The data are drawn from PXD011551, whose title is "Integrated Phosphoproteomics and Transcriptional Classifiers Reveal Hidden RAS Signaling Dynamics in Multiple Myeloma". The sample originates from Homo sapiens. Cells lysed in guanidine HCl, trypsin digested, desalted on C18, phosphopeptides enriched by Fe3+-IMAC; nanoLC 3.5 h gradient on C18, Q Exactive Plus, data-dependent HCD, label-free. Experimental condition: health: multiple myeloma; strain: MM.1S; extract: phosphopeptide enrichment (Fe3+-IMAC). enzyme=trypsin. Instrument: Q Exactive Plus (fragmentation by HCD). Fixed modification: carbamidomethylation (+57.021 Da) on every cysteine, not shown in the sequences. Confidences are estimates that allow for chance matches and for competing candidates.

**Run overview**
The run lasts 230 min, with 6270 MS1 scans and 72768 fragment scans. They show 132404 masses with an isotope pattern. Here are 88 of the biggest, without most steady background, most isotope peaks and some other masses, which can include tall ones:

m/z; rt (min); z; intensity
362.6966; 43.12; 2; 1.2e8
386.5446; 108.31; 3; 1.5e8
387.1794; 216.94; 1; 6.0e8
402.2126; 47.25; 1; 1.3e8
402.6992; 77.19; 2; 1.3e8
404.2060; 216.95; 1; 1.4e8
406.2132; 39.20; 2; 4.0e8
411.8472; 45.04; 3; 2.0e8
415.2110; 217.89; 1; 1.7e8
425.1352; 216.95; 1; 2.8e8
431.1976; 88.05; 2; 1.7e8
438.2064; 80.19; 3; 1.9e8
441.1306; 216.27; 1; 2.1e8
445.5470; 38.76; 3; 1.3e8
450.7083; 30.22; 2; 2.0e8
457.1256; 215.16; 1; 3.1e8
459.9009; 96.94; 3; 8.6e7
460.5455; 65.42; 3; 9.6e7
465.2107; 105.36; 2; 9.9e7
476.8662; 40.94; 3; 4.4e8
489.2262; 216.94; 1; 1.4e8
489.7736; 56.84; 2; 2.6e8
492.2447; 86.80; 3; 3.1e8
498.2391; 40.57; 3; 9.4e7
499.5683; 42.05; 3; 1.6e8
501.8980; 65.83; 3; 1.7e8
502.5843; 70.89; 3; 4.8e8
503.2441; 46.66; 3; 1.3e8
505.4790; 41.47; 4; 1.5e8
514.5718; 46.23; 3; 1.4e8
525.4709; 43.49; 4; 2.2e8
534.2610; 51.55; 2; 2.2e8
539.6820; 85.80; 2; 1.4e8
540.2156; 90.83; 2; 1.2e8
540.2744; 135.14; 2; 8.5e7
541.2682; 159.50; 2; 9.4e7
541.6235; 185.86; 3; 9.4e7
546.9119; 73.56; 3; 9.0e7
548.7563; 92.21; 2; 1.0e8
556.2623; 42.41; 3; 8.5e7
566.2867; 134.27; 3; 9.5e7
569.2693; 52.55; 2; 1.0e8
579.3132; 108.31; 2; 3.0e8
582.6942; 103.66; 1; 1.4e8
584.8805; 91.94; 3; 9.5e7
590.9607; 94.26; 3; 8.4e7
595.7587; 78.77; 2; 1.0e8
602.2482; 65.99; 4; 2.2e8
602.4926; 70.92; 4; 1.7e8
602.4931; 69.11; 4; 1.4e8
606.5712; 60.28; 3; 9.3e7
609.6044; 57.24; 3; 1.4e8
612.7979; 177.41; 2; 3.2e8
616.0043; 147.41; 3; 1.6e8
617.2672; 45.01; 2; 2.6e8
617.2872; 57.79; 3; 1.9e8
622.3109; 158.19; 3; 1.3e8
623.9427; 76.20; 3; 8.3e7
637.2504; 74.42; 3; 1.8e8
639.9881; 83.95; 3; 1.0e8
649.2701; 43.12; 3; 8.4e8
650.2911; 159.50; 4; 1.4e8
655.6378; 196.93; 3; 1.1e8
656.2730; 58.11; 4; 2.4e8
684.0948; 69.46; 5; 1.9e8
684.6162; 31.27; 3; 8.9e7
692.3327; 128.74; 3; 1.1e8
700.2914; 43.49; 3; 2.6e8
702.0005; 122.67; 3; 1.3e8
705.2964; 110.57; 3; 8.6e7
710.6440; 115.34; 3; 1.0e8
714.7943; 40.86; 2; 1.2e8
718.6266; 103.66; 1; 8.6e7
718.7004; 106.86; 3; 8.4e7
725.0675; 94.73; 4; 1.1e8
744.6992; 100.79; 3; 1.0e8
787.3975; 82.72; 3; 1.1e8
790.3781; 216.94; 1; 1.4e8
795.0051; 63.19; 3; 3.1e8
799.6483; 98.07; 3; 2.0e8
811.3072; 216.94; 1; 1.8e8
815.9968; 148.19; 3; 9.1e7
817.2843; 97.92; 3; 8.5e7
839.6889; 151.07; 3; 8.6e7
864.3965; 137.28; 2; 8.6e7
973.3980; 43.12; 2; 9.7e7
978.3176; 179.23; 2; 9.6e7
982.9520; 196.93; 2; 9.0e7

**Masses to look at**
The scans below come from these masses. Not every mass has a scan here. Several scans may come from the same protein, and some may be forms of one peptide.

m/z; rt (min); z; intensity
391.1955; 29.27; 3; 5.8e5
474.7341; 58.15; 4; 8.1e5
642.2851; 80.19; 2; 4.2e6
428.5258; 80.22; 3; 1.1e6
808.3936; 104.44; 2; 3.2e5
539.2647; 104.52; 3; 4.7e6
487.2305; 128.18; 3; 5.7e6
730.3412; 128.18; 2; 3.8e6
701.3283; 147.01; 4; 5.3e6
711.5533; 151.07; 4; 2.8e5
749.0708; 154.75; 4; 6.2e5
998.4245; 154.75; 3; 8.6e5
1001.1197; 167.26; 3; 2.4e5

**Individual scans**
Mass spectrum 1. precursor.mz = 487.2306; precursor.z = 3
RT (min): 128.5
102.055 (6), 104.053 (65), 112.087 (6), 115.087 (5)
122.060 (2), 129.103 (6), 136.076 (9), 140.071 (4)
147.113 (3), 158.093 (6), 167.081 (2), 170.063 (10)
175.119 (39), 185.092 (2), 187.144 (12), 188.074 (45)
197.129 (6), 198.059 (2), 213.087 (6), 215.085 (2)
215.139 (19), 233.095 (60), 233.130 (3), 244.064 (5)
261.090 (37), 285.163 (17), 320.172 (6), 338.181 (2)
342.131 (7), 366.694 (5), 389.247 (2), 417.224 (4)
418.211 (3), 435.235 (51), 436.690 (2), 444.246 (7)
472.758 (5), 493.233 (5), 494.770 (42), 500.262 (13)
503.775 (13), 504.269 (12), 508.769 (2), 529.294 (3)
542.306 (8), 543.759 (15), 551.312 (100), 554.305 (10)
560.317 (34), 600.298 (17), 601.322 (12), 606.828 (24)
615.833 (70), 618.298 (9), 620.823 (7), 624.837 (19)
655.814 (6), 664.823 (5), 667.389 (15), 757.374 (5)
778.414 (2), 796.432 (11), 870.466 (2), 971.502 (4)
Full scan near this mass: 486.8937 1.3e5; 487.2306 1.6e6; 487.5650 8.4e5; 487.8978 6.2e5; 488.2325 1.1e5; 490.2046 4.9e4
Match: MEITIRNS(ph)PYR
Match probability: 99%
Peak annotations: {"y9-H3PO4++": 551.312, "y10-H3PO4++": 615.833, "imm(M)": 104.053, "a2": 233.095, "y3": 435.235, "y8-H3PO4++": 494.770, "y1": 175.119, "b2": 261.090, "IT internal": 215.139, "y9++": 600.298, "y8++": 543.759, "IT-CO internal": 187.144, "y5-H3PO4": 618.298, "imm(Y)": 136.076, "y7-H3PO4++": 444.246, "y10-H2O++": 655.814, "y2-H2O": 320.172, "imm(R-NH3)": 112.087, "y1-NH3": 158.093, "IT-H2O internal": 197.129, "imm(E)": 102.055, "y7++": 493.233, "y10++": 664.823, "y3-H2O": 417.224, "y3-NH3": 418.211, "y2": 338.181, "y6++": 436.690}

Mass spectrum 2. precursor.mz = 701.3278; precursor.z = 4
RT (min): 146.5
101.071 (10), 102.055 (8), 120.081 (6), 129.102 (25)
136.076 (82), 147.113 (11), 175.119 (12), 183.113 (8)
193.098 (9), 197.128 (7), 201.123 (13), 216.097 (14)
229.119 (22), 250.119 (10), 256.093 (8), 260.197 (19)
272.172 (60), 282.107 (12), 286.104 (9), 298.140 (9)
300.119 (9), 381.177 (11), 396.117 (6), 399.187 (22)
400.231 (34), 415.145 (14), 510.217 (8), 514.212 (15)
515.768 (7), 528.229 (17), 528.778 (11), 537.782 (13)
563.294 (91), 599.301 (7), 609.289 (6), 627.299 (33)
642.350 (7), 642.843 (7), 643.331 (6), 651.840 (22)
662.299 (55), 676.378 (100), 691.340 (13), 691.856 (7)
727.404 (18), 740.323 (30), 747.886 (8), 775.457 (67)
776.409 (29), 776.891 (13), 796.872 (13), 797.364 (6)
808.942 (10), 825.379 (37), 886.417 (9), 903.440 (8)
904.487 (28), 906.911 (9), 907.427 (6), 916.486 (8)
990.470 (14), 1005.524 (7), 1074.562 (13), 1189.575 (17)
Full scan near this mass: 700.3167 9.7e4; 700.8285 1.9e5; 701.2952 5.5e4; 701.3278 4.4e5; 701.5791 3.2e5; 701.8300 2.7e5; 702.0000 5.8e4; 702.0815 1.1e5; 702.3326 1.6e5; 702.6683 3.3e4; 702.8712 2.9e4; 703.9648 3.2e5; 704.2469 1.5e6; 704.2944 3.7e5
Match: VKRGT(ph)S(ph)PRPPEGGLGYSQLGDDDLK
Match probability: 90%
Peak annotations: {"imm(Y)": 136.076, "y6": 662.299, "b15++": 825.379, "b13++": 740.323, "y1-H2O": 129.102, "y2": 260.197, "y9": 990.470, "b14++": 796.872, "PPEG internal": 381.177, "y1": 147.113, "imm(Q)": 101.071, "y8-NH3": 886.417, "b16++": 906.911, "y8": 903.440, "b14-H3PO4++": 747.886, "imm(E)": 102.055}

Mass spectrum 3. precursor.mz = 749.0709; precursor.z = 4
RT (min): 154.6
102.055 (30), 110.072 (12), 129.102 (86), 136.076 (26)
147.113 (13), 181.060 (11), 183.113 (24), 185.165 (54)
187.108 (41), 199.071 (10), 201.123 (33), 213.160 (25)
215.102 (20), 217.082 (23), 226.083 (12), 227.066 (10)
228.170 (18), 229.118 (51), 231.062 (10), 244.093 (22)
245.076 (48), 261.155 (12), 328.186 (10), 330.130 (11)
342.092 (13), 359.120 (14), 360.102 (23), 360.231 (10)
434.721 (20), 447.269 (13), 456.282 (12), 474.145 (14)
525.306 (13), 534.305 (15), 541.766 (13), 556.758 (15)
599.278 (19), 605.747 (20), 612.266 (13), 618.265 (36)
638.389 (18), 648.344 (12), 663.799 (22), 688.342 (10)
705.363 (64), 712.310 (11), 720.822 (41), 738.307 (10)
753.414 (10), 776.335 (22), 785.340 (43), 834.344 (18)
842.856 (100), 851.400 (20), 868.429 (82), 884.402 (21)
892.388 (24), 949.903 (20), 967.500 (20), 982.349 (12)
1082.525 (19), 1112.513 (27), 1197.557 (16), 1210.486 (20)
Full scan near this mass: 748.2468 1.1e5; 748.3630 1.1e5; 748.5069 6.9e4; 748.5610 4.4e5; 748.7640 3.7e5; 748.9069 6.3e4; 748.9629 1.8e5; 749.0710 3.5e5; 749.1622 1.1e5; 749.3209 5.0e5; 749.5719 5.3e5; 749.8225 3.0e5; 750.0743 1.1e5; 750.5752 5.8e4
Match: LDVKS(ph)IDDEDVDENEDDVYGNSSGRK
Match probability: 99%
Peak annotations: {"y15++": 842.856, "y1-H2O": 129.102, "y8": 868.429, "y7": 705.363, "b2": 229.118, "DE internal": 245.076, "y14++": 785.340, "DV-CO internal": 187.108, "y13++": 720.822, "a2": 201.123, "imm(E)": 102.055, "b10-H3PO4": 1112.513, "imm(Y)": 136.076, "y16++": 892.388, "DDE internal": 360.102, "DE-CO internal": 217.082, "y14-H2O++": 776.335, "EN internal": 244.093, "y12++": 663.799, "y8++": 434.721, "DV internal": 215.102, "y9": 967.500, "b7": 851.400, "b10++": 605.747, "y17++": 949.903, "b10": 1210.486, "y11++": 599.278, "y10": 1082.525, "VK internal": 228.170, "b14++": 834.344, "b6-H3PO4": 638.389, "y11": 1197.557, "b10-H3PO4++": 556.758, "y5": 534.305, "DEN internal": 359.120, "NEDD internal": 474.145, "b5-H3PO4": 525.306, "y1": 147.113, "DDE-H2O internal": 342.092, "y10++": 541.766, "y4": 447.269, "y6": 648.344, "b4": 456.282, "EN-H2O internal": 226.083, "DVD internal": 330.130, "y13-NH3++": 712.310, "b7-H3PO4": 753.414, "DE-H2O internal": 227.066, "y3": 360.231, "b3": 328.186, "y7-NH3": 688.342, "DD internal": 231.062}

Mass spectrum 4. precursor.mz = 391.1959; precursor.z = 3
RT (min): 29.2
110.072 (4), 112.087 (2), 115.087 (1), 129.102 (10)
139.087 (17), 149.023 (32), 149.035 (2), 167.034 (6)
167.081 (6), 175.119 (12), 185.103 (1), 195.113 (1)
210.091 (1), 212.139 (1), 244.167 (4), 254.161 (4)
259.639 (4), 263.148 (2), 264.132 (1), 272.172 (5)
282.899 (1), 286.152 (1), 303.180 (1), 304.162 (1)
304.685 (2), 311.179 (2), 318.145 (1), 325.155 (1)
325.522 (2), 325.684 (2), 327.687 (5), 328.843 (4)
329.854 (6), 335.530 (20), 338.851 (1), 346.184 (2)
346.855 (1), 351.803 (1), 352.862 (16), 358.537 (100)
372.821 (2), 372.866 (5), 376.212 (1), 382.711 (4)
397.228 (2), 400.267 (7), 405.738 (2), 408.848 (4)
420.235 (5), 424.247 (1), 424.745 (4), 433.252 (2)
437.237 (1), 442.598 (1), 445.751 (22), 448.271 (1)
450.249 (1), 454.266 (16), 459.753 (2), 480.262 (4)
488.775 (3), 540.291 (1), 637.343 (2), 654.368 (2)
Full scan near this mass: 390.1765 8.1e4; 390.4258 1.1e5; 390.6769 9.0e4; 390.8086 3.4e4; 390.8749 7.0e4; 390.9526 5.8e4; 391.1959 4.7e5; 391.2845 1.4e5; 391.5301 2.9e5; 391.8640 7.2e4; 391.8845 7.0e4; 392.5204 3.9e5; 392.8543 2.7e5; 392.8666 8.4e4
Match: S(ph)PPRPPRER
Match probability: 99%
Peak annotations: {"prec-H3PO4+++": 358.537, "y7-NH3++": 445.751, "y8+++": 335.530, "y7++": 454.266, "y1": 175.119, "b2-H3PO4": 167.081, "y5++": 327.687, "b4-H3PO4": 420.235, "PR internal": 254.161, "imm(R-NH3)": 112.087, "y5": 654.368, "y5-NH3": 637.343, "y6-NH3++": 397.228, "y6++": 405.738, "y2-H2O": 286.152, "b8-H3PO4++": 450.249, "y7+++": 303.180, "y4-NH3": 540.291, "y2": 304.162, "b3-H3PO4": 264.132, "PP internal": 195.113}

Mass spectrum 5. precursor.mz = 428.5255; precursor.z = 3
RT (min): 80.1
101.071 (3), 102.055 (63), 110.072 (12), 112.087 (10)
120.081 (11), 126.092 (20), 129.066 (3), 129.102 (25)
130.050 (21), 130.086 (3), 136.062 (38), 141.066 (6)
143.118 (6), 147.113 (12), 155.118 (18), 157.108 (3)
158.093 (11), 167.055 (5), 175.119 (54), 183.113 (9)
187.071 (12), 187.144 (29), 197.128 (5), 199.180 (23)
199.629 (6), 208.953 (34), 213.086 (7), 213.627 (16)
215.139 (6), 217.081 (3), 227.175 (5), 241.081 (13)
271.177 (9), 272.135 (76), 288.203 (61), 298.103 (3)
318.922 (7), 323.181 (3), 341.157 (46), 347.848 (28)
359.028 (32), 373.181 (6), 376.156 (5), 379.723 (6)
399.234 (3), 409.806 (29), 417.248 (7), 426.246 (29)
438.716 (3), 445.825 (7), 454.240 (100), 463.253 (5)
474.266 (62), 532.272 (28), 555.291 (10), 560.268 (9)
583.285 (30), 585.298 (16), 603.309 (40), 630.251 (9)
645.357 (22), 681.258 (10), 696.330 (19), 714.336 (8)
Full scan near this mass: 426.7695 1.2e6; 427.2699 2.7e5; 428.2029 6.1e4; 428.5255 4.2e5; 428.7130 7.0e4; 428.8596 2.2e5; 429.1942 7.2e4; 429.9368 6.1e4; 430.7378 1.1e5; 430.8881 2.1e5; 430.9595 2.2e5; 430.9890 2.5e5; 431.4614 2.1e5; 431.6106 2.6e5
Match: RDS(ph)LEEGELR
Match probability: 99%
Peak annotations: {"b4-H3PO4": 454.240, "b2": 272.135, "imm(E)": 102.055, "y4": 474.266, "y2": 288.203, "y1": 175.119, "b3-H3PO4": 341.157, "y5": 603.309, "b5-H3PO4": 583.285, "y5-H2O": 585.298, "EG internal": 187.071, "y1-NH3": 158.093, "imm(R-NH3)": 112.087, "b5": 681.258, "y2-NH3": 271.177, "y6-H2O": 714.336, "y3": 417.248, "y3-H2O": 399.234, "y1-H2O": 157.108}

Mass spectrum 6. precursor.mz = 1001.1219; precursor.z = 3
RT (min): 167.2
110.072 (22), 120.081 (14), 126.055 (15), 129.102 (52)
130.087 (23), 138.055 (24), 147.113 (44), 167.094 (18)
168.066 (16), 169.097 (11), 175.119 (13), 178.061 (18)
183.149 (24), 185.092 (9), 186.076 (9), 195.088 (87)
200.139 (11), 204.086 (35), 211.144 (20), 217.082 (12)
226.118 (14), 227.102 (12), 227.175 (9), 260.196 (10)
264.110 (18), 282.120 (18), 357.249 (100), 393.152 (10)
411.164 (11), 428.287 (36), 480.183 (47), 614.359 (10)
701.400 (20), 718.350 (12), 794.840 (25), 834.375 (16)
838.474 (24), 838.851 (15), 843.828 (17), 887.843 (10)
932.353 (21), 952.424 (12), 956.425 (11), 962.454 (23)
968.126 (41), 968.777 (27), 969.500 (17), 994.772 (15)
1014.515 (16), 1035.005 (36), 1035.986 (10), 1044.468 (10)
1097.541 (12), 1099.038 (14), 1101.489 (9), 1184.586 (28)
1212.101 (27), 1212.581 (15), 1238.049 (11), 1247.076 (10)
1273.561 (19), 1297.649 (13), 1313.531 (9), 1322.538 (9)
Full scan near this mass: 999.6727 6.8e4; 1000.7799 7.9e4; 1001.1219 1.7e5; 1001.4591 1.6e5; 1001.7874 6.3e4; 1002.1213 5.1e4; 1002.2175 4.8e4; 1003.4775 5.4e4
Match: GHSES(ph)PEKPLEGNTCLSQMHSWAPLK at M+1
Match probability: 99%
Peak annotations: {"y3": 357.249, "b2": 195.088, "y1-H2O": 129.102, "b5-H3PO4": 480.183, "y1": 147.113, "prec-H3PO4+++": 968.126, "y18++": 1035.005, "y4": 428.287, "y10": 1184.586, "y21++": 1212.101, "PL-CO internal": 183.149, "y1-NH3": 130.087, "imm(H)": 110.072, "b8": 932.353, "y6": 701.400, "PL internal": 211.144, "b23-H3PO4++": 1273.561, "b3": 282.120, "a2": 167.094, "b3-H2O": 264.110, "b15-NH3++": 843.828, "y8": 969.500, "b8-H3PO4": 834.375, "prec-H2O+++": 994.772, "y19++": 1099.038, "PE internal": 227.102, "SE internal": 217.082, "y9": 1097.541, "b4": 411.164, "b22-H3PO4++": 1238.049, "AP internal": 169.097, "b4-H2O": 393.152, "y5": 614.359, "y2": 260.196, "b20-H3PO4++": 1101.489, "b23-H2O++": 1313.531, "b23++": 1322.538}

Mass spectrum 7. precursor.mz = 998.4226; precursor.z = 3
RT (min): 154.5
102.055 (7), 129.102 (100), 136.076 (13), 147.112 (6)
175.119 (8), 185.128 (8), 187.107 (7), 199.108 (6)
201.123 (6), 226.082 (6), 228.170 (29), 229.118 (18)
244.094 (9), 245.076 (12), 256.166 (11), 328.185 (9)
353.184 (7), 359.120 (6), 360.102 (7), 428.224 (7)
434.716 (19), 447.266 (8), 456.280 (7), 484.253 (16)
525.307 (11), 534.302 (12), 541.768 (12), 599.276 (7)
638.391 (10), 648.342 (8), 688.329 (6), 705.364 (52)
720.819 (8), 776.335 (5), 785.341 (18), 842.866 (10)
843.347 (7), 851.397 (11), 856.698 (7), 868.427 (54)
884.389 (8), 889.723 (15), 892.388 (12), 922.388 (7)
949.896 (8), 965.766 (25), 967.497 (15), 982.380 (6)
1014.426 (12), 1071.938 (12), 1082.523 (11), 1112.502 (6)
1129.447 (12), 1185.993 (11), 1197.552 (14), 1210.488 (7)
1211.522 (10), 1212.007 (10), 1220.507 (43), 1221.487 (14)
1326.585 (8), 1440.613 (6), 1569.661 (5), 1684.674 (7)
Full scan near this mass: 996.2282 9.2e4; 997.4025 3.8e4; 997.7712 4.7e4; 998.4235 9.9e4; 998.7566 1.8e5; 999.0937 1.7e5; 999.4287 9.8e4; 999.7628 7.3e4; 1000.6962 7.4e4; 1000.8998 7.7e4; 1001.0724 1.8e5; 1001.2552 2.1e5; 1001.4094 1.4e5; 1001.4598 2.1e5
Same neutral mass as scan 3, in a different charge state and at about the same time. The peaks in common include scan 3's y10++, y11, y11++, y13++, y14++, y15++, y16++ and y17++.
Match: LDVKS(ph)IDDEDVDENEDDVYGNSSGRK
Match probability: 99%
Peak annotations: {"y1-H2O": 129.102, "y8": 868.427, "y7": 705.364, "y22-H3PO4++": 1220.507, "VK internal": 228.170, "prec-H3PO4+++": 965.766, "y8++": 434.716, "y14++": 785.341, "b2": 229.118, "y9++": 484.253, "y9": 967.497, "y11": 1197.552, "b21-H2O++": 1221.487, "imm(Y)": 136.076, "y5": 534.302, "y20++": 1129.447, "DE internal": 245.076, "y19++": 1071.938, "y18++": 1014.426, "y16++": 892.388, "y10++": 541.768, "y10": 1082.523, "b7": 851.397, "y21++": 1185.993, "b5-H3PO4": 525.307, "b6-H3PO4": 638.391, "y15++": 842.866, "EN internal": 244.094, "b3": 328.185, "y4": 447.266, "y13++": 720.819, "y12": 1326.585, "y17++": 949.896, "y6": 648.342, "y7++": 353.184, "y11++": 599.276, "b10": 1210.488, "imm(E)": 102.055, "DDE internal": 360.102, "y24+++": 922.388, "b4": 456.280, "y7-NH3": 688.329, "a2": 201.123, "EN-H2O internal": 226.082, "y13": 1440.613, "y1": 147.112, "b10-H3PO4": 1112.502, "DEN internal": 359.120, "y14": 1569.661, "y14-H2O++": 776.335}

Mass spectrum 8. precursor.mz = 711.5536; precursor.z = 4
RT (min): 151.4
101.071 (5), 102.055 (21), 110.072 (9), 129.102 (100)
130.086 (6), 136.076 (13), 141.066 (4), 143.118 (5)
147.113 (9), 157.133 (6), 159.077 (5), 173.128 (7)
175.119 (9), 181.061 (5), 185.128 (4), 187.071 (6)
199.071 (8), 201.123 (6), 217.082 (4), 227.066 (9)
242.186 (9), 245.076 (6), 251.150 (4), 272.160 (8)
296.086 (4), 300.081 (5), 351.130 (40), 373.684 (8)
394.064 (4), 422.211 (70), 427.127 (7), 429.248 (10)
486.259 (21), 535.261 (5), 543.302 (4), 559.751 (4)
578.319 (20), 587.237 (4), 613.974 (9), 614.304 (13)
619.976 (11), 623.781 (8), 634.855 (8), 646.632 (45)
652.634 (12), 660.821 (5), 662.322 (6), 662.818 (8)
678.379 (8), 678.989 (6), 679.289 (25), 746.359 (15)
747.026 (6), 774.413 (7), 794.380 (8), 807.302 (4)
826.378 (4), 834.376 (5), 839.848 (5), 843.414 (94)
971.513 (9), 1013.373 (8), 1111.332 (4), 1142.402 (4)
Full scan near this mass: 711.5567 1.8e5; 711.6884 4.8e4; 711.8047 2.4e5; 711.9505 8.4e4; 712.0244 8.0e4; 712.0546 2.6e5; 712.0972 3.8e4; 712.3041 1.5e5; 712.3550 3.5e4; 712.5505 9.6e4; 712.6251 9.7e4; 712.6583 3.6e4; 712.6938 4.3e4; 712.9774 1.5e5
Match: EDS(ph)MEDRGEEDDSLAIKPPQQMSR
Match probability: 90%
Peak annotations: {"y7": 843.414, "y7++": 422.211, "y23++++": 679.289, "a1": 102.055, "y8++": 486.259, "y10++": 578.319, "y6": 746.359, "y8": 971.513, "y1": 175.119, "b2-H2O": 227.066, "y6++": 373.684, "y11++": 634.855, "y12++": 678.379, "SLA internal": 272.160, "b2": 245.076, "imm(Q)": 101.071, "y7-NH3": 826.378, "b3-H2O": 394.064, "b9-H2O": 1111.332, "a2": 217.082}

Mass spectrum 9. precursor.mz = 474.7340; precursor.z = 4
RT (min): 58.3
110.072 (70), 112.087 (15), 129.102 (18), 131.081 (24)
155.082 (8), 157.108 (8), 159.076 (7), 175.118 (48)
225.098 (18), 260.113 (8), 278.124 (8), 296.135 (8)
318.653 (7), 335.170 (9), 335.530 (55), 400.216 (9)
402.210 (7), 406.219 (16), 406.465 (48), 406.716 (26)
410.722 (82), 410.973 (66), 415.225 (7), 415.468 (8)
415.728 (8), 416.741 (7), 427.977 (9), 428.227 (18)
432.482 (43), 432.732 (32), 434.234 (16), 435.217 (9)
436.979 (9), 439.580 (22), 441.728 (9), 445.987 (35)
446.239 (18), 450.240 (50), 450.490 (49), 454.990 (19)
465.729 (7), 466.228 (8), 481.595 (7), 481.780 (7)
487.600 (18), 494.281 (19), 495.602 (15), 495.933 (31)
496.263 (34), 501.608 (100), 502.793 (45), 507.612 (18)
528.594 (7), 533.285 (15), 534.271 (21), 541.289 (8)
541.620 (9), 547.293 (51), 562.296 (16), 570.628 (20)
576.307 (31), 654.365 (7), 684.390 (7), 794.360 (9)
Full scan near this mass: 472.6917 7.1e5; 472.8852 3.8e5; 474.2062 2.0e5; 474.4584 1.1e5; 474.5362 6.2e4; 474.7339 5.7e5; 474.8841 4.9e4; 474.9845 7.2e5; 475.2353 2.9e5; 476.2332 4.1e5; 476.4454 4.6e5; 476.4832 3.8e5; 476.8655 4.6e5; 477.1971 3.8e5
Against scan 4, the neutral mass is about 724.34 Da heavier. Recurring here: that scan's y1, y5 and y8+++.
Match: ASHWSRS(ph)PPRPPRER
Match probability: 60%
Also possible: ASHWS(ph)RSPPRPPRER (25%)
Peak annotations (best match): {"imm(H)": 110.072, "y8+++": 335.530, "prec-H3PO4++++": 450.240, "prec-H3PO4++++ isotope": 450.490, "y1": 175.118, "y8++": 502.793, "a2": 131.081, "y12+++": 534.271, "y8-NH3++": 494.281, "imm(R-NH3)": 112.087, "b7-H3PO4": 794.360, "y13++++": 435.217, "b3": 296.135, "y1-H2O": 157.108, "b3-H2O": 278.124, "y5": 654.365, "b2": 159.076}

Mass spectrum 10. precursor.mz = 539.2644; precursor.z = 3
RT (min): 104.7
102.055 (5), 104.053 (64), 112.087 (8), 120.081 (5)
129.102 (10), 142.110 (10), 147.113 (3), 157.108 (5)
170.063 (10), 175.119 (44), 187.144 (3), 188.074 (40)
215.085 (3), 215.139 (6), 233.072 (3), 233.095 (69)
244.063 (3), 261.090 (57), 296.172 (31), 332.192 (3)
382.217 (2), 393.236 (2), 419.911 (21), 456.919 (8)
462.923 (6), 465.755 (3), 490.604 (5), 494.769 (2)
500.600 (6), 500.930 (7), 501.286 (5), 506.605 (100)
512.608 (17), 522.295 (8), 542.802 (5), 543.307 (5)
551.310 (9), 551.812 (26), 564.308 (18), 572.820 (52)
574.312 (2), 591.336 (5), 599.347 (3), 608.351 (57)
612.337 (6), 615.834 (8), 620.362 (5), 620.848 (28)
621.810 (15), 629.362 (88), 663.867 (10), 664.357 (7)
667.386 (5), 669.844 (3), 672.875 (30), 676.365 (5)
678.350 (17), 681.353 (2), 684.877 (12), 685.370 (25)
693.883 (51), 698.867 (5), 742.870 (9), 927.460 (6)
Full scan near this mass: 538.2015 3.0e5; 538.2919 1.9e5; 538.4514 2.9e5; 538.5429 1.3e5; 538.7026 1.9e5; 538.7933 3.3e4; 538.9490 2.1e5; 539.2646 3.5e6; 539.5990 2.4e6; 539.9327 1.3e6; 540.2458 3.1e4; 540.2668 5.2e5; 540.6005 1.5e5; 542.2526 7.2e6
Compared with scan 1, this peptide measures about 156.10 Da heavier. Recurring here: scan 1's b2 and y1. Moved by the same mass, divided by the ion's charge: that scan's y3 to 591.336 (y4 here), y8++ to 621.810 (y9++ here), y9++ to 678.350 (y10++ here), y10++ to 742.870 (y11++ here).
Match: MEITIRNS(ph)PYRR
Match probability: 99%
Peak annotations: {"prec-H3PO4+++": 506.605, "y10-H3PO4++": 629.362, "a2": 233.095, "imm(M)": 104.053, "b2": 261.090, "y9-H3PO4++": 572.820, "y11-H3PO4++": 693.883, "y1": 175.119, "y4++": 296.172, "y10++": 678.350, "y9++": 621.810, "y11++": 742.870, "imm(R-NH3)": 112.087, "y8-H3PO4++": 522.295, "IT internal": 215.139, "imm(E)": 102.055, "y1-H2O": 157.108, "y4": 591.336, "y7-H3PO4++": 465.755, "IT-CO internal": 187.144, "y10-NH3++": 669.844, "y4-NH3": 574.312}

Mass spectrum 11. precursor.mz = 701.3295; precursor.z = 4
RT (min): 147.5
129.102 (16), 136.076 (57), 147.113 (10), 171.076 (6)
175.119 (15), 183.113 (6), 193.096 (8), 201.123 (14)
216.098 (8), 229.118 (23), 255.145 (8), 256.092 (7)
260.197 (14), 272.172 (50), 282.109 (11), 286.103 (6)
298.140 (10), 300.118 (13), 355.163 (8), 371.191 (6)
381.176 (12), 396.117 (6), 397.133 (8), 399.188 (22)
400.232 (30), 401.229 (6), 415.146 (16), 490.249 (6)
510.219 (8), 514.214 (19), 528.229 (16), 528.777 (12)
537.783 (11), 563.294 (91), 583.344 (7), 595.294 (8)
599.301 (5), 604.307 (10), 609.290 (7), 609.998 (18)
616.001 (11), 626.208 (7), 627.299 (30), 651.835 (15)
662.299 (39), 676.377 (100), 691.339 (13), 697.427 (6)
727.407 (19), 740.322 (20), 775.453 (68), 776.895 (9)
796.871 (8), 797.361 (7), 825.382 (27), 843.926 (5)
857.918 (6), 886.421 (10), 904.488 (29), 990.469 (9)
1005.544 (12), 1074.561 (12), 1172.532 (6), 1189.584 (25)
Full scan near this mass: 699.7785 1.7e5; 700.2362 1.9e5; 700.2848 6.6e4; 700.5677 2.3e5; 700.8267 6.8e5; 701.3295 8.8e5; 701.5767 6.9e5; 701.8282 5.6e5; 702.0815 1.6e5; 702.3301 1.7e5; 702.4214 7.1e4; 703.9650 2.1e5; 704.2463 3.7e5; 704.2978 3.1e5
Same precursor as scan 2. The peaks in common include that scan's b13++, b14++, b15++, y1, y2, y6 and y9.
Match: VKRGT(ph)S(ph)PRPPEGGLGYSQLGDDDLK
Match probability: 90%
Peak annotations: {"imm(Y)": 136.076, "y6": 662.299, "b15++": 825.382, "b13++": 740.322, "y1-H2O": 129.102, "y2": 260.197, "PPEG internal": 381.176, "y1": 147.113, "y8-NH3": 886.421, "y9": 990.469, "b14++": 796.871, "y4": 490.249, "b16-H3PO4++": 857.918}

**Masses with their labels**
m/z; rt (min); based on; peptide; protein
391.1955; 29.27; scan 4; S(ph)PPRPPRER; CDK11B (or a close relative)
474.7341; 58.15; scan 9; ASHWSRS(ph)PPRPPRER (site uncertain); CDK11B (or a close relative)
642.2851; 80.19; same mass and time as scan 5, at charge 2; RDS(ph)LEEGELR; CDK11B (or a close relative)
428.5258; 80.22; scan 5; RDS(ph)LEEGELR; CDK11B (or a close relative)
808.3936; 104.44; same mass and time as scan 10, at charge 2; MEITIRNS(ph)PYRR; CDK11B (or a close relative)
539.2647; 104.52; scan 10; MEITIRNS(ph)PYRR; CDK11B (or a close relative)
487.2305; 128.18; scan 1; MEITIRNS(ph)PYR; CDK11B (or a close relative)
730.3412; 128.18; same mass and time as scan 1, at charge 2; MEITIRNS(ph)PYR; CDK11B (or a close relative)
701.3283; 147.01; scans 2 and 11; VKRGT(ph)S(ph)PRPPEGGLGYSQLGDDDLK; CDK11B (or a close relative)
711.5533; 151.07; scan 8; EDS(ph)MEDRGEEDDSLAIKPPQQMSR; CDK11B (or a close relative)
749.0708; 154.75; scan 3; LDVKS(ph)IDDEDVDENEDDVYGNSSGRK; SNX29 (or a close relative)
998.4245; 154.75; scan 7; LDVKS(ph)IDDEDVDENEDDVYGNSSGRK; SNX29 (or a close relative)
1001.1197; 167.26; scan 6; GHSES(ph)PEKPLEGNTCLSQMHSWAPLK at M+1; SNX29

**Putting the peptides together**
- Scans 1, 2, 4, 5, 8, 9, 10 and 11: 7 peptides of Cyclin-dependent kinase 11B (CDK11B, P21127). These scans cover residues 45-54, 58-93, 228-242 and 747-771 of its 795 residues. Each could also come from a close relative.
- Scans 3, 6 and 7: 2 peptides of Sorting nexin-29 (SNX29, Q8TEQ0). These scans cover residues 340-365 and 368-393 of its 813 residues. 1 of the peptides could also come from a close relative.